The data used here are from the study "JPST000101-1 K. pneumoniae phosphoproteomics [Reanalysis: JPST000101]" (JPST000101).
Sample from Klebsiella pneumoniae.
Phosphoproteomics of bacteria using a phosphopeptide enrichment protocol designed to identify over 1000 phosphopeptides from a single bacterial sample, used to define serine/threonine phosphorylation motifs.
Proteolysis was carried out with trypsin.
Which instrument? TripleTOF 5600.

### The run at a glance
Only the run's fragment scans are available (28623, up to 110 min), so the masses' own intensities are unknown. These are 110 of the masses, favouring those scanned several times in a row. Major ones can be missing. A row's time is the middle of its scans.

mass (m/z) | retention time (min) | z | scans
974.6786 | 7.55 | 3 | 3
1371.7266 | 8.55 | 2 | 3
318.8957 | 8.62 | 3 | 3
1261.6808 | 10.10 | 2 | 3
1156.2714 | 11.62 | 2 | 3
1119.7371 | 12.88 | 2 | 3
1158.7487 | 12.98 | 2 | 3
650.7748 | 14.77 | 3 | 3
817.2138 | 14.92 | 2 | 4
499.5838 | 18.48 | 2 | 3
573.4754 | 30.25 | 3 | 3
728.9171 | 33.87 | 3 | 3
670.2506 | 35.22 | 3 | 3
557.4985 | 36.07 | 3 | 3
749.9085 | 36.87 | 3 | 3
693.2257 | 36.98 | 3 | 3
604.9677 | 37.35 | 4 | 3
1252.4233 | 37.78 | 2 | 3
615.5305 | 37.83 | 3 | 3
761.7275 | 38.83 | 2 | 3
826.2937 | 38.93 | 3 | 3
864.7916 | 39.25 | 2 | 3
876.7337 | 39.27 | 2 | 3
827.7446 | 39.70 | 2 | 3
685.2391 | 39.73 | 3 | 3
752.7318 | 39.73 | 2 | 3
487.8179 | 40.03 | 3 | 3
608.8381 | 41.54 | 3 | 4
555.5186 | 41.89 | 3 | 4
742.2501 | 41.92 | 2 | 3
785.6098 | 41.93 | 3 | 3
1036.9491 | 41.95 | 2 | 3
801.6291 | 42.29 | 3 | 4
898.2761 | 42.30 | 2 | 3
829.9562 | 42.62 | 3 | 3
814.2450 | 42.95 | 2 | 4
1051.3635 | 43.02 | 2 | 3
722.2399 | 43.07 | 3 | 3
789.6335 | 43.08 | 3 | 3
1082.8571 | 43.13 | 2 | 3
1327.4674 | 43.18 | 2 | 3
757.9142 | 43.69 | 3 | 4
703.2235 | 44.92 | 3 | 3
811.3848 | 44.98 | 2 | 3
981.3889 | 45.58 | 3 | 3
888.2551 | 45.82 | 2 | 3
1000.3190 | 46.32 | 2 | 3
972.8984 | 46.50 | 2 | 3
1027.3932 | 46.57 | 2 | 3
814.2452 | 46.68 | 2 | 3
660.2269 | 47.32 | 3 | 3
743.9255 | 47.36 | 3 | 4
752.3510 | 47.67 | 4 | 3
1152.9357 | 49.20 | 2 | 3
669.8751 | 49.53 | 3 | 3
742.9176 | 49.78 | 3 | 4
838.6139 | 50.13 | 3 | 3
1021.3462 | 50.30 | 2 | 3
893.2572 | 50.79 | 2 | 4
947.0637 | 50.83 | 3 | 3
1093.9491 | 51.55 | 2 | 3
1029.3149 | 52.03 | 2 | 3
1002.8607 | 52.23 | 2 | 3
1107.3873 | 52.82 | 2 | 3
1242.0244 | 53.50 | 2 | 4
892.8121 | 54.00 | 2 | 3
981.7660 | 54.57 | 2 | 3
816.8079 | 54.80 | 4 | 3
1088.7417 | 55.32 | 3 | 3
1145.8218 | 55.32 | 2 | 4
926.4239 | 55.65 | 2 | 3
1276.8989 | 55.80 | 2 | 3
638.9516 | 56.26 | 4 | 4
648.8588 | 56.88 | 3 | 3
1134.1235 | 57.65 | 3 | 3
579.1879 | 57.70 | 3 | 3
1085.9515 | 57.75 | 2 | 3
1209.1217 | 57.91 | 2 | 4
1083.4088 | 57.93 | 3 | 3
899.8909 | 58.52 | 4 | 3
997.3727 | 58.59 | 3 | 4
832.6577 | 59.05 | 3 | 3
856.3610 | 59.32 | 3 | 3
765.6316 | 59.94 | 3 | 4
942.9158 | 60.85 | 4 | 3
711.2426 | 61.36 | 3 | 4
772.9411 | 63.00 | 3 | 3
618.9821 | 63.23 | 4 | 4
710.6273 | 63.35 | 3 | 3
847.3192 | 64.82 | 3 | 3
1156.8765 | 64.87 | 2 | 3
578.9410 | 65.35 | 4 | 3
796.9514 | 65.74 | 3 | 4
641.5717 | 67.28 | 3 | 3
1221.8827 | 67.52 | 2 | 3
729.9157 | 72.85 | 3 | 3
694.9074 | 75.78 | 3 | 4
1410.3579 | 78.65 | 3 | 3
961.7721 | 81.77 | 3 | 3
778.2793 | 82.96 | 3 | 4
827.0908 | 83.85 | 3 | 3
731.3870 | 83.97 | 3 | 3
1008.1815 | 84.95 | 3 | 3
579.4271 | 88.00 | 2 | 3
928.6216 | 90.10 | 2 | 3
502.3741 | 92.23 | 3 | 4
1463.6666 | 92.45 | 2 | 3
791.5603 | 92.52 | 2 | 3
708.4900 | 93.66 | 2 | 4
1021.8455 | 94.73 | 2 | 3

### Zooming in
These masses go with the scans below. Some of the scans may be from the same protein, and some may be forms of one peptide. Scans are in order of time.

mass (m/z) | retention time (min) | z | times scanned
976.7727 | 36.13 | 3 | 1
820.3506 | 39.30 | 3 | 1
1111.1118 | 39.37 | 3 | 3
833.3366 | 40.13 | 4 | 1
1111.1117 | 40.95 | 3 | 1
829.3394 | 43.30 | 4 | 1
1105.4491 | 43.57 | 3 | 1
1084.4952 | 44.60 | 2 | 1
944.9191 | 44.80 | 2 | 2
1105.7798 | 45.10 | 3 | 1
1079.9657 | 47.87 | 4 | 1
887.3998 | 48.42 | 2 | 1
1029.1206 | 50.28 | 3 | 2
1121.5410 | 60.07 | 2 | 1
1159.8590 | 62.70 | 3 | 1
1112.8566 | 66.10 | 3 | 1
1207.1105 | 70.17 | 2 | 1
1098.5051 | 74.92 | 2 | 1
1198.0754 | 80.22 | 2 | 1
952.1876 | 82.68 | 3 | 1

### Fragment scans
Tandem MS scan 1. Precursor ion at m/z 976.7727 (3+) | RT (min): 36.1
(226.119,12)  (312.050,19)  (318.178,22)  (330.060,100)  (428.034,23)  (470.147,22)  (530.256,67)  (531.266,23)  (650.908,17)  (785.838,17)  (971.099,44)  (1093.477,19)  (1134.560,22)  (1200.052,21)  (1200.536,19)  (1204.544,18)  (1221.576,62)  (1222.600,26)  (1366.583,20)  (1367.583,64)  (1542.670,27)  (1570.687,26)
Top candidate: DEGGPGHRPQYGDGFHSAYVRDPDGNK - 60%
Source protein: Lactoylglutathione lyase (NCTC13635_07375, A0A3S4GVM9), if the peptide is right
Annotation:
(226.119,12) [internal PQ]  (312.050,19) [n/a]  (318.178,22) [y3]  (330.060,100) [n/a]  (428.034,23) [n/a]  (470.147,22) [n/a]  (530.256,67) [y5]  (531.266,23) [n/a]  (650.908,17) [n/a]  (785.838,17) [b15^2]  (971.099,44) [prec-NH3^3]  (1093.477,19) [n/a]  (1134.560,22) [y10]  (1200.052,21) [b22^2]  (1200.536,19) [n/a]  (1204.544,18) [y11-NH3]  (1221.576,62) [y11]  (1222.600,26) [n/a]  (1366.583,20) [b13]  (1367.583,64) [n/a]  (1542.670,27) [a15]  (1570.687,26) [b15]

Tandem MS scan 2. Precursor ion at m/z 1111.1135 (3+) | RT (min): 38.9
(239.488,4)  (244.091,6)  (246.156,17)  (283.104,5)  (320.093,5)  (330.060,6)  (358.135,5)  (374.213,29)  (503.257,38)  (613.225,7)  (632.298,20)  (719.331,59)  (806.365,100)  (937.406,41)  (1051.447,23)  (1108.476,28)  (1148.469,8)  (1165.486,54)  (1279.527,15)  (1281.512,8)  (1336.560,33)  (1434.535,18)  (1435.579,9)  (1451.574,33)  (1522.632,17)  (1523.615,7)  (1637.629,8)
Top candidate: NASNDQSGEGM[Oxidation]LGAGTGMDAN[Deamidated]GNGGNMSSEEQAR - 50%; else NASNDQSGEGMLGAGTGM[Oxidation]DAN[Deamidated]GNGGNMSSEEQAR - 35%
Positional isomers that this scan does not fully resolve.
Source protein: Peptidoglycan-associated lipoprotein (pal, W9BFA7)
Annotation, assuming the first:
(239.488,4) [n/a]  (244.091,6) [internal DQ]  (246.156,17) [y2]  (283.104,5) [n/a]  (320.093,5) [n/a]  (330.060,6) [n/a]  (358.135,5) [internal NDQ]  (374.213,29) [y3]  (503.257,38) [y4]  (613.225,7) [b6-NH3]  (632.298,20) [y5]  (719.331,59) [y6]  (806.365,100) [y7]  (937.406,41) [y8]  (1051.447,23) [y9]  (1108.476,28) [y10]  (1148.469,8) [y11-NH3]  (1165.486,54) [y11]  (1279.527,15) [y12]  (1281.512,8) [n/a]  (1336.560,33) [y13]  (1434.535,18) [y14-NH3]  (1435.579,9) [n/a]  (1451.574,33) [y14]  (1522.632,17) [y15]  (1523.615,7) [n/a]  (1637.629,8) [y16]

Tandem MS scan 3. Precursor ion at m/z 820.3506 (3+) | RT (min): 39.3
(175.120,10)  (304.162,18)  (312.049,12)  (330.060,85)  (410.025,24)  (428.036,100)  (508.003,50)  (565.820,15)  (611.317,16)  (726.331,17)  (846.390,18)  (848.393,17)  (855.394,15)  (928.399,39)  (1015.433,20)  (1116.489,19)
Top candidate: M[Oxidation]VGEHVWTTNGDTSSDDTTYAR - 90%
Source protein: Outer membrane protein F (ompF, A0A377XWH2)
Annotation:
(175.120,10) [y1]  (304.162,18) [n/a]  (312.049,12) [n/a]  (330.060,85) [n/a]  (410.025,24) [n/a]  (428.036,100) [n/a]  (508.003,50) [n/a]  (565.820,15) [n/a]  (611.317,16) [y5]  (726.331,17) [y6]  (846.390,18) [n/a]  (848.393,17) [n/a]  (855.394,15) [b7]  (928.399,39) [y8]  (1015.433,20) [y9]  (1116.489,19) [y10]

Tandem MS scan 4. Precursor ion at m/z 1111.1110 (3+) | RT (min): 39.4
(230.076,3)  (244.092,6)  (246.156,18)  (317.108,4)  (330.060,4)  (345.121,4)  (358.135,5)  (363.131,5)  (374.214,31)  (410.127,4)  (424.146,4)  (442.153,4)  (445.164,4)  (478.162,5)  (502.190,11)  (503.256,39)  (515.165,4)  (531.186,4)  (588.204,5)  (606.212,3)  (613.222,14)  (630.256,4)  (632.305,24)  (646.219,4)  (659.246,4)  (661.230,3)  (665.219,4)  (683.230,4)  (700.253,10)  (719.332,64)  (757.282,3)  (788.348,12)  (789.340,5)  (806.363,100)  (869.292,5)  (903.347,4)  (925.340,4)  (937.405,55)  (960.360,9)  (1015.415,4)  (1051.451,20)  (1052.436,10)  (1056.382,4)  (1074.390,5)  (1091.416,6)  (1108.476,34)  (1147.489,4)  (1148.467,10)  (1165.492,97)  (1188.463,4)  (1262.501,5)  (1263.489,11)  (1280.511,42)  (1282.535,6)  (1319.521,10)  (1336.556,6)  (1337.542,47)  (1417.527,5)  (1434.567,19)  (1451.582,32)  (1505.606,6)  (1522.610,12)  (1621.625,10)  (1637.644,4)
Top candidate: NASNDQSGEGMLGAGTGM[Oxidation]DANGN[Deamidated]GGNMSSEEQAR - 85%; else NASNDQSGEGM[Oxidation]LGAGTGMDANGN[Deamidated]GGNMSSEEQAR - 5%
Positional isomers that this scan does not fully resolve.
Source protein: Peptidoglycan-associated lipoprotein (pal, W9BFA7)
Annotation, assuming the first:
(230.076,3) [internal ND]  (244.092,6) [internal DQ]  (246.156,18) [y2]  (317.108,4) [internal SND]  (330.060,4) [n/a]  (345.121,4) [n/a]  (358.135,5) [internal NDQ]  (363.131,5) [internal GTGM[Oxidation]]  (374.214,31) [y3]  (410.127,4) [n/a]  (424.146,4) [n/a]  (442.153,4) [n/a]  (445.164,4) [n/a]  (478.162,5) [n/a]  (502.190,11) [b5]  (503.256,39) [y4]  (515.165,4) [n/a]  (531.186,4) [n/a]  (588.204,5) [n/a]  (606.212,3) [n/a]  (613.222,14) [b6-NH3]  (630.256,4) [b6]  (632.305,24) [y5]  (646.219,4) [n/a]  (659.246,4) [n/a]  (661.230,3) [n/a]  (665.219,4) [n/a]  (683.230,4) [n/a]  (700.253,10) [b7-NH3]  (719.332,64) [y6]  (757.282,3) [b8-NH3]  (788.348,12) [y7-H2O]  (789.340,5) [y7-NH3]  (806.363,100) [y7]  (869.292,5) [n/a]  (903.347,4) [b9]  (925.340,4) [n/a]  (937.405,55) [y8]  (960.360,9) [b10]  (1015.415,4) [n/a]  (1051.451,20) [y9]  (1052.436,10) [n/a]  (1056.382,4) [n/a]  (1074.390,5) [b11-NH3]  (1091.416,6) [b11]  (1108.476,34) [y10]  (1147.489,4) [y11-H2O]  (1148.467,10) [y11-NH3]  (1165.492,97) [y11]  (1188.463,4) [n/a]  (1262.501,5) [y12-H2O]  (1263.489,11) [y12-NH3]  (1280.511,42) [y12]  (1282.535,6) [n/a]  (1319.521,10) [y13-H2O]  (1336.556,6) [n/a]  (1337.542,47) [y13]  (1417.527,5) [n/a]  (1434.567,19) [y14-NH3]  (1451.582,32) [y14]  (1505.606,6) [y15-NH3]  (1522.610,12) [y15]  (1621.625,10) [n/a]  (1637.644,4) [y16]

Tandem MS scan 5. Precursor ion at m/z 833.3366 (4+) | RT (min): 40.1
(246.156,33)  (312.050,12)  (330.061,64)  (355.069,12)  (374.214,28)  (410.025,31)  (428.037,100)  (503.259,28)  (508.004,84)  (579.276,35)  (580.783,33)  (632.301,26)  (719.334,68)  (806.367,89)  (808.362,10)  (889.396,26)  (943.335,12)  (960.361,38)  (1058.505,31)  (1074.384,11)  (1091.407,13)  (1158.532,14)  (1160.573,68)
Top candidate: NASNDQSGEGMLGAGTGMDANGNGGNM[Oxidation]SSEEQAR - 30%; else NASNDQSGEGMLGAGTGM[Oxidation]DANGNGGNMSSEEQAR - 30%
Positional isomers that this scan does not fully resolve.
Source protein: Peptidoglycan-associated lipoprotein (pal, W9BFA7), if the peptide is right
Annotation, assuming the first:
(246.156,33) [y2]  (312.050,12) [n/a]  (330.061,64) [n/a]  (355.069,12) [n/a]  (374.214,28) [y3]  (410.025,31) [n/a]  (428.037,100) [n/a]  (503.259,28) [y4]  (508.004,84) [n/a]  (579.276,35) [n/a]  (580.783,33) [n/a]  (632.301,26) [y5]  (719.334,68) [y6]  (806.367,89) [y7]  (808.362,10) [n/a]  (889.396,26) [y8-CH4SO]  (943.335,12) [b10-NH3]  (960.361,38) [b10]  (1058.505,31) [n/a]  (1074.384,11) [b11-NH3]  (1091.407,13) [b11]  (1158.532,14) [n/a]  (1160.573,68) [n/a]

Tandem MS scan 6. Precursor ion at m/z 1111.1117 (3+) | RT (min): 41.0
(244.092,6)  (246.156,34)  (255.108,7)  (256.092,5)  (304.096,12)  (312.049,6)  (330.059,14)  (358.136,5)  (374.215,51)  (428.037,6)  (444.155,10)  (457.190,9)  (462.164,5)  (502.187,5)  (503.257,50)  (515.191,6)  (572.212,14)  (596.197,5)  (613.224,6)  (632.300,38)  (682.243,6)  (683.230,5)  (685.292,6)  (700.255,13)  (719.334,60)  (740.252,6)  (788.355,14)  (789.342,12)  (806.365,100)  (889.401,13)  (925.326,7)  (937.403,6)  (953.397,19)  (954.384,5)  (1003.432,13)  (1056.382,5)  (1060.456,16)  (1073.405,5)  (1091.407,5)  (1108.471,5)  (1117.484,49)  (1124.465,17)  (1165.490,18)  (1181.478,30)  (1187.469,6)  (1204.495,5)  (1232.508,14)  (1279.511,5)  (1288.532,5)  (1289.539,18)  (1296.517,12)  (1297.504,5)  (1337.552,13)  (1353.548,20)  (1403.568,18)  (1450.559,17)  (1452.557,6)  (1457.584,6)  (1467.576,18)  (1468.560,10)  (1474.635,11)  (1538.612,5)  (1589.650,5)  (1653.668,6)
Same precursor as scan 4, but 2 min later. A modification may sit on another residue here, which would move the fragments between the two sites. Recurring here: that scan's b5, b11, y2, y3, y4, y5, y6 and y7.
Top candidate: NASNDQSGEGMLGAGTGMDANGN[Deamidated]GGNM[Oxidation]SSEEQAR - 98%
Source protein: Peptidoglycan-associated lipoprotein (pal, W9BFA7)
Annotation:
(244.092,6) [internal DQ]  (246.156,34) [y2]  (255.108,7) [b3-H2O]  (256.092,5) [b3-NH3]  (304.096,12) [internal GMD]  (312.049,6) [n/a]  (330.059,14) [n/a]  (358.136,5) [internal NDQ]  (374.215,51) [y3]  (428.037,6) [n/a]  (444.155,10) [n/a]  (457.190,9) [n/a]  (462.164,5) [n/a]  (502.187,5) [b5]  (503.257,50) [y4]  (515.191,6) [n/a]  (572.212,14) [n/a]  (596.197,5) [n/a]  (613.224,6) [b6-NH3]  (632.300,38) [y5]  (682.243,6) [n/a]  (683.230,5) [n/a]  (685.292,6) [n/a]  (700.255,13) [b7-NH3]  (719.334,60) [y6]  (740.252,6) [n/a]  (788.355,14) [y7-H2O]  (789.342,12) [y7-NH3]  (806.365,100) [y7]  (889.401,13) [y8-CH4SO]  (925.326,7) [n/a]  (937.403,6) [n/a]  (953.397,19) [y8]  (954.384,5) [n/a]  (1003.432,13) [n/a]  (1056.382,5) [n/a]  (1060.456,16) [n/a]  (1073.405,5) [b11-H2O]  (1091.407,5) [b11]  (1108.471,5) [n/a]  (1117.484,49) [y11-CH4SO]  (1124.465,17) [y10]  (1165.490,18) [n/a]  (1181.478,30) [y11]  (1187.469,6) [b12-NH3]  (1204.495,5) [b12]  (1232.508,14) [y12-CH4SO]  (1279.511,5) [y26^2]  (1288.532,5) [n/a]  (1289.539,18) [y13-CH4SO]  (1296.517,12) [y12]  (1297.504,5) [n/a]  (1337.552,13) [n/a]  (1353.548,20) [y13]  (1403.568,18) [n/a]  (1450.559,17) [y14-NH3]  (1452.557,6) [n/a]  (1457.584,6) [n/a]  (1467.576,18) [y14]  (1468.560,10) [n/a]  (1474.635,11) [n/a]  (1538.612,5) [y15]  (1589.650,5) [y16-CH4SO]  (1653.668,6) [n/a]

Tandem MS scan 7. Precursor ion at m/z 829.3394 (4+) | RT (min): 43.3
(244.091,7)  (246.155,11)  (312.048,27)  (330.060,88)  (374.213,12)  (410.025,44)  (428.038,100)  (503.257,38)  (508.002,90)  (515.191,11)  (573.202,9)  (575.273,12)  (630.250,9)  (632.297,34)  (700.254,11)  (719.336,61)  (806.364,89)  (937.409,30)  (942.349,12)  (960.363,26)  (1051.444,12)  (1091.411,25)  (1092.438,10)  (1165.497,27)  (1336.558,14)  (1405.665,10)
Relative to scan 4, this peptide measures about 16.98 Da lighter. Shared peaks include scan 4's y3, y4, y5, y6, y7, y8, y9 and y11.
Top candidate: NASNDQSGEGMLGAGTGMDANGNGGNMSSEEQAR - 90%
Source protein: Peptidoglycan-associated lipoprotein (pal, W9BFA7)
Annotation:
(244.091,7) [internal DQ]  (246.155,11) [y2]  (312.048,27) [n/a]  (330.060,88) [n/a]  (374.213,12) [y3]  (410.025,44) [n/a]  (428.038,100) [n/a]  (503.257,38) [y4]  (508.002,90) [n/a]  (515.191,11) [n/a]  (573.202,9) [n/a]  (575.273,12) [n/a]  (630.250,9) [b6]  (632.297,34) [y5]  (700.254,11) [b7-NH3]  (719.336,61) [y6]  (806.364,89) [y7]  (937.409,30) [y8]  (942.349,12) [b10-H2O]  (960.363,26) [b10]  (1051.444,12) [y9]  (1091.411,25) [b11]  (1092.438,10) [n/a]  (1165.497,27) [y11]  (1336.558,14) [y13]  (1405.665,10) [n/a]

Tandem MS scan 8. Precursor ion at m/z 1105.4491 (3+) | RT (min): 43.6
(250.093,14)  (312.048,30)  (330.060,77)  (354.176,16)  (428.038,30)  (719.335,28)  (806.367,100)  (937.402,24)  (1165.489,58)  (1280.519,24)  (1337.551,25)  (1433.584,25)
Same neutral mass as scan 7, at another charge and at about the same time. Recurring here: scan 7's y6, y7, y8 and y11.
Top candidate: NASNDQSGEGMLGAGTGMDANGNGGNMSSEEQAR - 60%
Source protein: Peptidoglycan-associated lipoprotein (pal, W9BFA7), if the peptide is right
Annotation:
(250.093,14) [n/a]  (312.048,30) [n/a]  (330.060,77) [n/a]  (354.176,16) [n/a]  (428.038,30) [n/a]  (719.335,28) [y6]  (806.367,100) [y7]  (937.402,24) [y8]  (1165.489,58) [y11]  (1280.519,24) [n/a]  (1337.551,25) [n/a]  (1433.584,25) [y14-NH3]

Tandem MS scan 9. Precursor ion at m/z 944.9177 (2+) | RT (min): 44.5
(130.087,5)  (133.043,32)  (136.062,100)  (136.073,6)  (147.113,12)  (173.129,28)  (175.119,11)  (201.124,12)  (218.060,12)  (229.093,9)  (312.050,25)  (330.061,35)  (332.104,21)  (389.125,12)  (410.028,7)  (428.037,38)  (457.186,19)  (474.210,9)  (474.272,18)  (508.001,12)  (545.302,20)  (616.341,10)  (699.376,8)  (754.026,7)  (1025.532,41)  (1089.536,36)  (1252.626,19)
Top candidate: TVC[Carbamidomethyl]GNGIGS[Phospho]SLM[Oxidation]AANNVK - 55%; else TVC[Carbamidomethyl]GNGIGSS[Phospho]LM[Oxidation]AANNVK - 35%
Positional isomers that this scan does not fully resolve.
Source protein: PTS sugar transporter subunit IIB (IE979_20785, A0A927DLH6)
Annotation, assuming the first:
(130.087,5) [y1-NH3]  (133.043,32) [imm(C(cam))]  (136.062,100) [n/a]  (136.073,6) [n/a]  (147.113,12) [y1]  (173.129,28) [a2]  (175.119,11) [n/a]  (201.124,12) [b2]  (218.060,12) [n/a]  (229.093,9) [internal GNG]  (312.050,25) [n/a]  (330.061,35) [n/a]  (332.104,21) [internal C[Carbamidomethyl]GN]  (389.125,12) [internal C[Carbamidomethyl]GNG]  (410.028,7) [n/a]  (428.037,38) [n/a]  (457.186,19) [n/a]  (474.210,9) [n/a]  (474.272,18) [y4]  (508.001,12) [n/a]  (545.302,20) [y5]  (616.341,10) [y6]  (699.376,8) [y7-CH4SO]  (754.026,7) [n/a]  (1025.532,41) [n/a]  (1089.536,36) [y11-H3PO4]  (1252.626,19) [n/a]

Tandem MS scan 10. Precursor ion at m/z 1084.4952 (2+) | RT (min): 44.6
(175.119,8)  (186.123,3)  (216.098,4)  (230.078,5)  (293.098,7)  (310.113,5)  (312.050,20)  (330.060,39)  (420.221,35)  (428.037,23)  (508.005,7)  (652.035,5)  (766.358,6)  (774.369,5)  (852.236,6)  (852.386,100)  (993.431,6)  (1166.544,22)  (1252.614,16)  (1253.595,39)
Top candidate: DNASNTQALSGGSIPGYDSTGR - 90%
Source protein: TonB-dependent receptor (fepA_1, A0A169RH50)
Annotation:
(175.119,8) [y1]  (186.123,3) [n/a]  (216.098,4) [internal NT]  (230.078,5) [b2]  (293.098,7) [n/a]  (310.113,5) [n/a]  (312.050,20) [n/a]  (330.060,39) [n/a]  (420.221,35) [y4]  (428.037,23) [n/a]  (508.005,7) [n/a]  (652.035,5) [n/a]  (766.358,6) [n/a]  (774.369,5) [n/a]  (852.236,6) [n/a]  (852.386,100) [y8]  (993.431,6) [n/a]  (1166.544,22) [y12]  (1252.614,16) [n/a]  (1253.595,39) [n/a]

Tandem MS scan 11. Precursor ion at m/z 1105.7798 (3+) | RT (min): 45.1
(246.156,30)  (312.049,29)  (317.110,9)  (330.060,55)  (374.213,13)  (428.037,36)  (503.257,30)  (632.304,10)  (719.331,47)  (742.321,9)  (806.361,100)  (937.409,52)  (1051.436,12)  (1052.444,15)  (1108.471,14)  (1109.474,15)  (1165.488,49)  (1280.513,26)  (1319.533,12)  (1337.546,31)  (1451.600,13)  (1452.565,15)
Against scan 7, this peptide measures about 0.99 Da heavier. Recurring here: scan 7's y3, y4, y5, y6, y7, y8, y9 and y11. Shifted by that mass: scan 7's y13 to 1337.55.
Top candidate: NASNDQSGEGMLGAGTGMDANGN[Deamidated]GGNMSSEEQAR - 90%
Source protein: Peptidoglycan-associated lipoprotein (pal, W9BFA7)
Annotation:
(246.156,30) [y2]  (312.049,29) [n/a]  (317.110,9) [internal SND]  (330.060,55) [n/a]  (374.213,13) [y3]  (428.037,36) [n/a]  (503.257,30) [y4]  (632.304,10) [y5]  (719.331,47) [y6]  (742.321,9) [n/a]  (806.361,100) [y7]  (937.409,52) [y8]  (1051.436,12) [y9]  (1052.444,15) [y9 13C]  (1108.471,14) [y10]  (1109.474,15) [y10 13C]  (1165.488,49) [y11]  (1280.513,26) [y12]  (1319.533,12) [y13-H2O]  (1337.546,31) [y13]  (1451.600,13) [y14]  (1452.565,15) [n/a]

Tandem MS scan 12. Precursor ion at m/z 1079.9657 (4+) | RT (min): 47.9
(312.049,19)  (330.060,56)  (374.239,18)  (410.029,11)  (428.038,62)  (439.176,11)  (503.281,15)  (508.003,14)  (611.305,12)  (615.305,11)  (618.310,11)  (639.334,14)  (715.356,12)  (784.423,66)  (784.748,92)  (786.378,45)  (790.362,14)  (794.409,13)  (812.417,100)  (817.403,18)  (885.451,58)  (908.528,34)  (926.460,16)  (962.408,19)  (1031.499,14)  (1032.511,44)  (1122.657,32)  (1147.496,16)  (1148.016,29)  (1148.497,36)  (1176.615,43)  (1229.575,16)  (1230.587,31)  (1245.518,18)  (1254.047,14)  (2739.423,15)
Top candidate: VLSDSHFVFYNNTTS[Phospho]PDGAVQHQGDNRTGEGDGDDEQVK at M+1 - 25%; else VLSDSHFVFYNNTTSPDGAVQHQGDNRT[Phospho]GEGDGDDEQVK at M+1 - 20%
Positional isomers that this scan does not fully resolve.
Source protein: Chemical-damaging agent resistance protein C (terE, A0A2U8T1Z9), if the peptide is right
Annotation, assuming the first:
(312.049,19) [n/a]  (330.060,56) [n/a]  (374.239,18) [y3]  (410.029,11) [n/a]  (428.038,62) [n/a]  (439.176,11) [n/a]  (503.281,15) [y4]  (508.003,14) [n/a]  (611.305,12) [n/a]  (615.305,11) [n/a]  (618.310,11) [y5]  (639.334,14) [n/a]  (715.356,12) [n/a]  (784.423,66) [n/a]  (784.748,92) [n/a]  (786.378,45) [b7]  (790.362,14) [y7]  (794.409,13) [n/a]  (812.417,100) [n/a]  (817.403,18) [n/a]  (885.451,58) [b8]  (908.528,34) [n/a]  (926.460,16) [n/a]  (962.408,19) [y9]  (1031.499,14) [n/a]  (1032.511,44) [b9]  (1122.657,32) [n/a]  (1147.496,16) [y22-H2O^2]  (1148.016,29) [n/a]  (1148.497,36) [n/a]  (1176.615,43) [n/a]  (1229.575,16) [n/a]  (1230.587,31) [n/a]  (1245.518,18) [n/a]  (1254.047,14) [y24-NH3^2]  (2739.423,15) [n/a]

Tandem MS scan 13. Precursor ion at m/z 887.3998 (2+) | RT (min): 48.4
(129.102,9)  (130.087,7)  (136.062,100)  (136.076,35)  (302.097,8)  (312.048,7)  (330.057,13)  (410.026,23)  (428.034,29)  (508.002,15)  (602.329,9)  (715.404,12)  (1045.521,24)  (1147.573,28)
Top candidate: EGDYYTSQDLAELNR - 90%
Source protein: Translocation and assembly module subunit TamA (tamA, A0ABD7UE36)
Annotation:
(129.102,9) [n/a]  (130.087,7) [n/a]  (136.062,100) [n/a]  (136.076,35) [imm(Y)]  (302.097,8) [b3]  (312.048,7) [n/a]  (330.057,13) [n/a]  (410.026,23) [n/a]  (428.034,29) [n/a]  (508.002,15) [n/a]  (602.329,9) [y5]  (715.404,12) [y6]  (1045.521,24) [y9]  (1147.573,28) [n/a]

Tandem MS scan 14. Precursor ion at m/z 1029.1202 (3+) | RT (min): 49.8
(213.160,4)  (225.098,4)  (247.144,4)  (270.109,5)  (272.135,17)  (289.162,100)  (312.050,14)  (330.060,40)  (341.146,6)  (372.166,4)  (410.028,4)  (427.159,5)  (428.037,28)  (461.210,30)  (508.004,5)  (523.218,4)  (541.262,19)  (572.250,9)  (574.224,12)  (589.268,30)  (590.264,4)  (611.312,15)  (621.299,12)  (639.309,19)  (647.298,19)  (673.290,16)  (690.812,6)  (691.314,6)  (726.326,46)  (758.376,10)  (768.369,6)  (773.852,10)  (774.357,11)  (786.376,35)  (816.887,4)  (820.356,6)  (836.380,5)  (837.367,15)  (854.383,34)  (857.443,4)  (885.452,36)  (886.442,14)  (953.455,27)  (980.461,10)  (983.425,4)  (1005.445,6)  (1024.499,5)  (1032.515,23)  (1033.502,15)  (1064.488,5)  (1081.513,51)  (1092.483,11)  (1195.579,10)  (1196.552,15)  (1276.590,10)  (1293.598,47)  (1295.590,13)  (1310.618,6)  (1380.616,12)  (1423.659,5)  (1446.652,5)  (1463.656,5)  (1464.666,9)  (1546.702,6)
Top candidate: VLSDSHFVFYNNTT[Phospho]SPDGAVQHQGDNR - 55%; else VLSDSHFVFYNNTTS[Phospho]PDGAVQHQGDNR - 20%; else VLSDSHFVFYNNT[Phospho]TSPDGAVQHQGDNR - 20%
Positional isomers that this scan does not fully resolve.
Source protein: Chemical-damaging agent resistance protein C (terE, A0A2U8T1Z9)
Annotation, assuming the first:
(213.160,4) [b2]  (225.098,4) [internal SH]  (247.144,4) [internal FV]  (270.109,5) [internal PDG]  (272.135,17) [y2-NH3]  (289.162,100) [y2]  (312.050,14) [n/a]  (330.060,40) [n/a]  (341.146,6) [internal PDGA]  (372.166,4) [internal SHF]  (410.028,4) [n/a]  (427.159,5) [internal SDSH]  (428.037,28) [n/a]  (461.210,30) [y4]  (508.004,5) [n/a]  (523.218,4) [n/a]  (541.262,19) [y10^2]  (572.250,9) [n/a]  (574.224,12) [n/a]  (589.268,30) [y5]  (590.264,4) [y11-NH3^2]  (611.312,15) [a6]  (621.299,12) [b6-H2O]  (639.309,19) [b6]  (647.298,19) [y12^2]  (673.290,16) [n/a]  (690.812,6) [y13^2]  (691.314,6) [y13^2 13C]  (726.326,46) [y6]  (758.376,10) [n/a]  (768.369,6) [b7-H2O]  (773.852,10) [n/a]  (774.357,11) [n/a]  (786.376,35) [b7]  (816.887,4) [n/a]  (820.356,6) [n/a]  (836.380,5) [y7-H2O]  (837.367,15) [y7-NH3]  (854.383,34) [y7]  (857.443,4) [n/a]  (885.452,36) [b8]  (886.442,14) [n/a]  (953.455,27) [y8]  (980.461,10) [n/a]  (983.425,4) [n/a]  (1005.445,6) [n/a]  (1024.499,5) [y9]  (1032.515,23) [b9]  (1033.502,15) [n/a]  (1064.488,5) [y10-NH3]  (1081.513,51) [y10]  (1092.483,11) [n/a]  (1195.579,10) [b10]  (1196.552,15) [y11]  (1276.590,10) [n/a]  (1293.598,47) [y12]  (1295.590,13) [n/a]  (1310.618,6) [n/a]  (1380.616,12) [y13]  (1423.659,5) [b12]  (1446.652,5) [n/a]  (1463.656,5) [y14-H3PO4]  (1464.666,9) [y14-H3PO4 13C]  (1546.702,6) [n/a]

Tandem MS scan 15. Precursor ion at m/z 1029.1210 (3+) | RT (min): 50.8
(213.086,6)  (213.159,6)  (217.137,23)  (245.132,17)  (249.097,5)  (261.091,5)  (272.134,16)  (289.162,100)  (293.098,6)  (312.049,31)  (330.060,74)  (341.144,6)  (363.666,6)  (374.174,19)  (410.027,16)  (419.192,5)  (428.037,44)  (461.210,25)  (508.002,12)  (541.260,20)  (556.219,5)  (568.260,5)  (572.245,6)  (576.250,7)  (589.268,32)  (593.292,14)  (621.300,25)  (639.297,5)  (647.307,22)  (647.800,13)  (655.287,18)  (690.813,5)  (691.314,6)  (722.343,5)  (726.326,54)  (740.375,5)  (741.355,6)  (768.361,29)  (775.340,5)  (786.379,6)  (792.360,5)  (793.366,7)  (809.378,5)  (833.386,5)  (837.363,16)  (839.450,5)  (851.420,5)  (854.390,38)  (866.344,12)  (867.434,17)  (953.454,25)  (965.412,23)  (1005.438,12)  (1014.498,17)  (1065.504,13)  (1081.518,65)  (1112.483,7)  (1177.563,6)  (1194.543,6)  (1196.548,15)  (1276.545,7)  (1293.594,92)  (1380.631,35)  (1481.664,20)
Top candidate: VLSDS[Phospho]HFVFYNNTTSPDGAVQHQGDNR - 55%; else VLS[Phospho]DSHFVFYNNTTSPDGAVQHQGDNR - 45%
Positional isomers that this scan does not fully resolve.
Source protein: Chemical-damaging agent resistance protein C (terE, A0A2U8T1Z9)
Annotation, assuming the first:
(213.086,6) [internal PD]  (213.159,6) [b2]  (217.137,23) [n/a]  (245.132,17) [n/a]  (249.097,5) [n/a]  (261.091,5) [n/a]  (272.134,16) [y2-NH3]  (289.162,100) [y2]  (293.098,6) [n/a]  (312.049,31) [n/a]  (330.060,74) [n/a]  (341.144,6) [internal PDGA]  (363.666,6) [y6^2]  (374.174,19) [n/a]  (410.027,16) [n/a]  (419.192,5) [n/a]  (428.037,44) [n/a]  (461.210,25) [y4]  (508.002,12) [n/a]  (541.260,20) [y10^2]  (556.219,5) [n/a]  (568.260,5) [n/a]  (572.245,6) [y5-NH3]  (576.250,7) [n/a]  (589.268,32) [y5]  (593.292,14) [n/a]  (621.300,25) [b6-H3PO4]  (639.297,5) [n/a]  (647.307,22) [y12^2]  (647.800,13) [n/a]  (655.287,18) [n/a]  (690.813,5) [y13^2]  (691.314,6) [y13^2 13C]  (722.343,5) [n/a]  (726.326,54) [y6]  (740.375,5) [n/a]  (741.355,6) [n/a]  (768.361,29) [b7-H3PO4]  (775.340,5) [n/a]  (786.379,6) [n/a]  (792.360,5) [n/a]  (793.366,7) [n/a]  (809.378,5) [n/a]  (833.386,5) [n/a]  (837.363,16) [y7-NH3]  (839.450,5) [n/a]  (851.420,5) [n/a]  (854.390,38) [y7]  (866.344,12) [b7]  (867.434,17) [b8-H3PO4]  (953.454,25) [y8]  (965.412,23) [b8]  (1005.438,12) [n/a]  (1014.498,17) [b9-H3PO4]  (1065.504,13) [n/a]  (1081.518,65) [y10]  (1112.483,7) [b9]  (1177.563,6) [b10-H3PO4]  (1194.543,6) [n/a]  (1196.548,15) [y11]  (1276.545,7) [n/a]  (1293.594,92) [y12]  (1380.631,35) [y13]  (1481.664,20) [y14]

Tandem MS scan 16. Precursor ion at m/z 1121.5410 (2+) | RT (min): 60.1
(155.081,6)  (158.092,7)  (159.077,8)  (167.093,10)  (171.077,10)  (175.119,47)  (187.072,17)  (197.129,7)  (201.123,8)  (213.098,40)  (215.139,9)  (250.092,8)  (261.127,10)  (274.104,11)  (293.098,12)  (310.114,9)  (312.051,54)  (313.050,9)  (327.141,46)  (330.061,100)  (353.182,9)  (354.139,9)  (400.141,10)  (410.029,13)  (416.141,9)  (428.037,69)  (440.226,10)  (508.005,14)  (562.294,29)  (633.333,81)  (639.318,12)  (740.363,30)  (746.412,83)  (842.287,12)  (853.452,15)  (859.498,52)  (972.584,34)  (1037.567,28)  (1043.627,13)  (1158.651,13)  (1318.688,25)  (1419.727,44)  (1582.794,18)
Top candidate: LTGDSGEYTC[Carbamidomethyl]DALIIATGASAR - 99%
Source protein: Thioredoxin reductase (LS45_05635, A0AAW3G7P7)
Annotation:
(155.081,6) [n/a]  (158.092,7) [y1-NH3]  (159.077,8) [internal TG]  (167.093,10) [n/a]  (171.077,10) [n/a]  (175.119,47) [y1]  (187.072,17) [internal GE]  (197.129,7) [b2-H2O]  (201.123,8) [n/a]  (213.098,40) [n/a]  (215.139,9) [b2]  (250.092,8) [n/a]  (261.127,10) [n/a]  (274.104,11) [internal TGD]  (293.098,12) [n/a]  (310.114,9) [n/a]  (312.051,54) [n/a]  (313.050,9) [n/a]  (327.141,46) [n/a]  (330.061,100) [n/a]  (353.182,9) [n/a]  (354.139,9) [n/a]  (400.141,10) [n/a]  (410.029,13) [n/a]  (416.141,9) [n/a]  (428.037,69) [n/a]  (440.226,10) [n/a]  (508.005,14) [n/a]  (562.294,29) [y6]  (633.333,81) [y7]  (639.318,12) [n/a]  (740.363,30) [n/a]  (746.412,83) [y8]  (842.287,12) [n/a]  (853.452,15) [n/a]  (859.498,52) [y9]  (972.584,34) [y10]  (1037.567,28) [n/a]  (1043.627,13) [y11]  (1158.651,13) [y12]  (1318.688,25) [y13]  (1419.727,44) [y14]  (1582.794,18) [y15]

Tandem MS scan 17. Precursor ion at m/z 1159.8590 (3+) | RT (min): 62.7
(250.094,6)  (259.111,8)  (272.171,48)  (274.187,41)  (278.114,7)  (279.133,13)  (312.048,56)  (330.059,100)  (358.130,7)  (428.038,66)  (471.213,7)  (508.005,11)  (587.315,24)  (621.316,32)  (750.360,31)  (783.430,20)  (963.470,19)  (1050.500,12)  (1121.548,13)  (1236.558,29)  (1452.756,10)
Top candidate: GETQINDQLIGYGQWEYNMDASNVEGSQTTK at M+1 - 55%
Source protein: Outer membrane protein F (ompF, A0A377XWH2), if the peptide is right
Annotation:
(250.094,6) [n/a]  (259.111,8) [n/a]  (272.171,48) [n/a]  (274.187,41) [n/a]  (278.114,7) [internal GYG]  (279.133,13) [n/a]  (312.048,56) [n/a]  (330.059,100) [n/a]  (358.130,7) [n/a]  (428.038,66) [n/a]  (471.213,7) [n/a]  (508.005,11) [n/a]  (587.315,24) [n/a]  (621.316,32) [y6]  (750.360,31) [y7]  (783.430,20) [n/a]  (963.470,19) [y9]  (1050.500,12) [y10]  (1121.548,13) [y11]  (1236.558,29) [y12]  (1452.756,10) [n/a]

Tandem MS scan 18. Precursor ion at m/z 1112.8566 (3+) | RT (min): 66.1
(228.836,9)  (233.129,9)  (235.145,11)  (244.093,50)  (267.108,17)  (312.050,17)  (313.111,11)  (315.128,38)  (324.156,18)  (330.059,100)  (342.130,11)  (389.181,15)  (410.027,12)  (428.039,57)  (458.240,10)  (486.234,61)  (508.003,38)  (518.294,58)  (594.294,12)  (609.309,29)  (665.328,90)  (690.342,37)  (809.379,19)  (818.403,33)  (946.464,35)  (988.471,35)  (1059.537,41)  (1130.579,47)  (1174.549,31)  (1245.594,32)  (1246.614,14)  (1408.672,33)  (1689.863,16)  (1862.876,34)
Top candidate: HELDVAPPEPPYQPDEIYDALQQGDTLER at M+1 - 75%; else HELDVAPPEPPYQ[Deamidated]PDEIYDALQQGDTLER - 10%
Deamidation and a 13C precursor both add about 1 Da.
Source protein: Putative enzyme (NCTC9617_01392, A0A378F4A7)
Annotation, assuming the first:
(228.836,9) [n/a]  (233.129,9) [n/a]  (235.145,11) [n/a]  (244.093,50) [n/a]  (267.108,17) [b2]  (312.050,17) [n/a]  (313.111,11) [n/a]  (315.128,38) [n/a]  (324.156,18) [b6-H2O^2]  (330.059,100) [n/a]  (342.130,11) [internal PDE]  (389.181,15) [internal PYQ]  (410.027,12) [n/a]  (428.039,57) [n/a]  (458.240,10) [n/a]  (486.234,61) [internal PPYQ]  (508.003,38) [n/a]  (518.294,58) [y4]  (594.294,12) [b5]  (609.309,29) [n/a]  (665.328,90) [b6]  (690.342,37) [y6]  (809.379,19) [n/a]  (818.403,33) [y7]  (946.464,35) [y8]  (988.471,35) [b9]  (1059.537,41) [y9]  (1130.579,47) [y10]  (1174.549,31) [y20^2]  (1245.594,32) [y11]  (1246.614,14) [n/a]  (1408.672,33) [y12]  (1689.863,16) [n/a]  (1862.876,34) [y16]

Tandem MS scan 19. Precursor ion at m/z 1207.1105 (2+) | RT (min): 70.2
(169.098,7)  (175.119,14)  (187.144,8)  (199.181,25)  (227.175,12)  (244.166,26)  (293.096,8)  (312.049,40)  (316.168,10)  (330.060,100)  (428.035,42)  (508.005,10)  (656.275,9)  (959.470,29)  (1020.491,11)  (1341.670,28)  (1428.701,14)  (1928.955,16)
Top candidate: LLEQPAFANSPVADALNEELDR at M+1 - 90%
Source protein: Regulator of nucleoside diphosphate kinase (rnk, A0A378FPQ0)
Annotation:
(169.098,7) [n/a]  (175.119,14) [y1]  (187.144,8) [n/a]  (199.181,25) [a2]  (227.175,12) [b2]  (244.166,26) [n/a]  (293.096,8) [n/a]  (312.049,40) [n/a]  (316.168,10) [internal PAF]  (330.060,100) [n/a]  (428.035,42) [n/a]  (508.005,10) [n/a]  (656.275,9) [n/a]  (959.470,29) [y8]  (1020.491,11) [y19-NH3^2]  (1341.670,28) [y12]  (1428.701,14) [y13]  (1928.955,16) [y18]

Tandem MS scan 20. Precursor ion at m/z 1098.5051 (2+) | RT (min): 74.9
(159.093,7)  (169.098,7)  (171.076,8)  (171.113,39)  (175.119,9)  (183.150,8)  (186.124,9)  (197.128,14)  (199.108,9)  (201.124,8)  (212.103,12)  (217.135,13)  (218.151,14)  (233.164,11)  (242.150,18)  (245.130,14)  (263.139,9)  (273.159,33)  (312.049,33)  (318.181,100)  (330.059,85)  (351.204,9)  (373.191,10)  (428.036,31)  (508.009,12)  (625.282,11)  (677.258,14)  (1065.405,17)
Top candidate: AVFIPFAGVTQSWDDY[Phospho]TAK - 60%; else AVFIPFAGVTQSWDDYT[Phospho]AK - 25%
Positional isomers that this scan does not fully resolve.
Source protein: Peptidase E (pepE, A0A060VEX5)
Annotation, assuming the first:
(159.093,7) [imm(W)]  (169.098,7) [n/a]  (171.076,8) [n/a]  (171.113,39) [b2]  (175.119,9) [n/a]  (183.150,8) [n/a]  (186.124,9) [n/a]  (197.128,14) [n/a]  (199.108,9) [n/a]  (201.124,8) [y2-NH3]  (212.103,12) [n/a]  (217.135,13) [n/a]  (218.151,14) [y2]  (233.164,11) [n/a]  (242.150,18) [n/a]  (245.130,14) [n/a]  (263.139,9) [n/a]  (273.159,33) [n/a]  (312.049,33) [n/a]  (318.181,100) [b3]  (330.059,85) [n/a]  (351.204,9) [n/a]  (373.191,10) [internal PFAG]  (428.036,31) [n/a]  (508.009,12) [n/a]  (625.282,11) [n/a]  (677.258,14) [y5]  (1065.405,17) [y8]

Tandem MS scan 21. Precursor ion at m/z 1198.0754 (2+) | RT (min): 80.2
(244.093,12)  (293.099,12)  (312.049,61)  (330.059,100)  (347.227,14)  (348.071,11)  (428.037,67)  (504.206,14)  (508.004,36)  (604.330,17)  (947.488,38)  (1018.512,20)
Top candidate: SGETFWDLLEQAASQQAGETVK - 60%
Source protein: Iron-sulfur cluster assembly protein CyaY (cyaY, A6TGJ0), if the peptide is right
Annotation:
(244.093,12) [n/a]  (293.099,12) [n/a]  (312.049,61) [n/a]  (330.059,100) [n/a]  (347.227,14) [y3]  (348.071,11) [n/a]  (428.037,67) [n/a]  (504.206,14) [b5-H2O]  (508.004,36) [n/a]  (604.330,17) [y6]  (947.488,38) [y9]  (1018.512,20) [y10]

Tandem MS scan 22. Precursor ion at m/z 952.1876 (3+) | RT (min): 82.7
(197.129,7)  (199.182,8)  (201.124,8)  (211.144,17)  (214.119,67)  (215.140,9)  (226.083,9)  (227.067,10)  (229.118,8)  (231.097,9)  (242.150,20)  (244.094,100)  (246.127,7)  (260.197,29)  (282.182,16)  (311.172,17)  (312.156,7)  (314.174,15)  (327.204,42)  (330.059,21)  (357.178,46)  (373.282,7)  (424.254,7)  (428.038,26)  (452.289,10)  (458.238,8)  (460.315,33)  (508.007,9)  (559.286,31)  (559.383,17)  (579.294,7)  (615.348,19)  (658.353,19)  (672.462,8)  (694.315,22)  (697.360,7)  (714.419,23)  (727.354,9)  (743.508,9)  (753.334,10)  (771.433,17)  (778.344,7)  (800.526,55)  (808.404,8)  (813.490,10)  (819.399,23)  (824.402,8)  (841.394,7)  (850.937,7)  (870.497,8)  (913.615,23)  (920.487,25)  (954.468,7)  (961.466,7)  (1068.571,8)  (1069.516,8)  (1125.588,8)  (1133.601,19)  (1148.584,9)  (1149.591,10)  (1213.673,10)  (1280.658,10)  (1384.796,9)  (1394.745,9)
Top candidate: PLIQYVVNEC[Carbamidomethyl]IAAGITEIVLVTHSSK - 90%
Source protein: UTP--glucose-1-phosphate uridylyltransferase (galU, A6TAK9)
Annotation:
(197.129,7) [n/a]  (199.182,8) [n/a]  (201.124,8) [n/a]  (211.144,17) [b2]  (214.119,67) [n/a]  (215.140,9) [n/a]  (226.083,9) [n/a]  (227.067,10) [n/a]  (229.118,8) [n/a]  (231.097,9) [n/a]  (242.150,20) [n/a]  (244.094,100) [n/a]  (246.127,7) [n/a]  (260.197,29) [n/a]  (282.182,16) [n/a]  (311.172,17) [n/a]  (312.156,7) [n/a]  (314.174,15) [n/a]  (327.204,42) [n/a]  (330.059,21) [n/a]  (357.178,46) [n/a]  (373.282,7) [n/a]  (424.254,7) [n/a]  (428.038,26) [n/a]  (452.289,10) [b4]  (458.238,8) [y4]  (460.315,33) [n/a]  (508.007,9) [n/a]  (559.286,31) [y5]  (559.383,17) [n/a]  (579.294,7) [n/a]  (615.348,19) [b5]  (658.353,19) [y6]  (672.462,8) [n/a]  (694.315,22) [n/a]  (697.360,7) [n/a]  (714.419,23) [b6]  (727.354,9) [n/a]  (743.508,9) [n/a]  (753.334,10) [n/a]  (771.433,17) [y7]  (778.344,7) [n/a]  (800.526,55) [n/a]  (808.404,8) [n/a]  (813.490,10) [b7]  (819.399,23) [n/a]  (824.402,8) [n/a]  (841.394,7) [n/a]  (850.937,7) [n/a]  (870.497,8) [y8]  (913.615,23) [n/a]  (920.487,25) [n/a]  (954.468,7) [n/a]  (961.466,7) [n/a]  (1068.571,8) [n/a]  (1069.516,8) [n/a]  (1125.588,8) [n/a]  (1133.601,19) [n/a]  (1148.584,9) [n/a]  (1149.591,10) [n/a]  (1213.673,10) [y11]  (1280.658,10) [n/a]  (1384.796,9) [n/a]  (1394.745,9) [n/a]

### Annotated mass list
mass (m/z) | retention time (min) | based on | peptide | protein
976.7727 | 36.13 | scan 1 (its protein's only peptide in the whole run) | DEGGPGHRPQYGDGFHSAYVRDPDGNK (uncertain) | Lactoylglutathione lyase (A0A3S4GVM9), if the peptide is right (rests on one peptide)
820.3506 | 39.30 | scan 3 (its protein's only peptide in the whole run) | M[Oxidation]VGEHVWTTNGDTSSDDTTYAR | ompF (rests on one peptide)
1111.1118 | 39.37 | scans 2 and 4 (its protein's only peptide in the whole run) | NASNDQSGEGMLGAGTGM[Oxidation]DANGN[Deamidated]GGNMSSEEQAR (site uncertain) | pal (rests on one peptide)
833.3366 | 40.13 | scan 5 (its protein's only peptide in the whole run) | NASNDQSGEGMLGAGTGMDANGNGGNM[Oxidation]SSEEQAR (only a guess) | pal, if the peptide is right (rests on one peptide)
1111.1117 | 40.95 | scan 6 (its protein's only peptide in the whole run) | NASNDQSGEGMLGAGTGMDANGN[Deamidated]GGNM[Oxidation]SSEEQAR | pal (rests on one peptide)
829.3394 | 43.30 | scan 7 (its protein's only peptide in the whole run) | NASNDQSGEGMLGAGTGMDANGNGGNMSSEEQAR | pal (rests on one peptide)
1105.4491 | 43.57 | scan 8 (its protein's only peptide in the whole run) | NASNDQSGEGMLGAGTGMDANGNGGNMSSEEQAR (uncertain) | pal, if the peptide is right (rests on one peptide)
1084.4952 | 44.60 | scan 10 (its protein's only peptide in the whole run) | DNASNTQALSGGSIPGYDSTGR | TonB-dependent receptor (A0A169RH50) (rests on one peptide)
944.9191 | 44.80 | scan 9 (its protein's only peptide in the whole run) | TVC[Carbamidomethyl]GNGIGS[Phospho]SLM[Oxidation]AANNVK (site uncertain) | PTS sugar transporter subunit IIB (A0A927DLH6) (rests on one peptide)
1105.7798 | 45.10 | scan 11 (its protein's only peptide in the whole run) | NASNDQSGEGMLGAGTGMDANGN[Deamidated]GGNMSSEEQAR | pal (rests on one peptide)
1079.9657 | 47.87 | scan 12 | VLSDSHFVFYNNTTS[Phospho]PDGAVQHQGDNRTGEGDGDDEQVK at M+1 (only a guess) | terE, if the peptide is right
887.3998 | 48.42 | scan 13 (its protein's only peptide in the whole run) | EGDYYTSQDLAELNR | tamA (rests on one peptide)
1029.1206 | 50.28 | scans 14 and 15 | VLSDSHFVFYNNTT[Phospho]SPDGAVQHQGDNR (site uncertain) | terE
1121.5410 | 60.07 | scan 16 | LTGDSGEYTC[Carbamidomethyl]DALIIATGASAR | Thioredoxin reductase (A0AAW3G7P7)
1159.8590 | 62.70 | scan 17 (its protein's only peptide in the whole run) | GETQINDQLIGYGQWEYNMDASNVEGSQTTK at M+1 (uncertain) | ompF, if the peptide is right (rests on one peptide)
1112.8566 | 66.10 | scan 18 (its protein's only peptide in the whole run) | HELDVAPPEPPYQPDEIYDALQQGDTLER at M+1 (uncertain) | Putative enzyme (A0A378F4A7) (rests on one peptide)
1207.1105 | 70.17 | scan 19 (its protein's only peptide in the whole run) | LLEQPAFANSPVADALNEELDR at M+1 | rnk (rests on one peptide)
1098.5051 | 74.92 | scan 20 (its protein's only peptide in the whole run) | AVFIPFAGVTQSWDDY[Phospho]TAK (site uncertain) | pepE (rests on one peptide)
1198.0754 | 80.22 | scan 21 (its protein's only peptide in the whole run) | SGETFWDLLEQAASQQAGETVK (uncertain) | cyaY, if the peptide is right (rests on one peptide)
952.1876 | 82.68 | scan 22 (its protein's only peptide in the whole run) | PLIQYVVNEC[Carbamidomethyl]IAAGITEIVLVTHSSK | galU (rests on one peptide)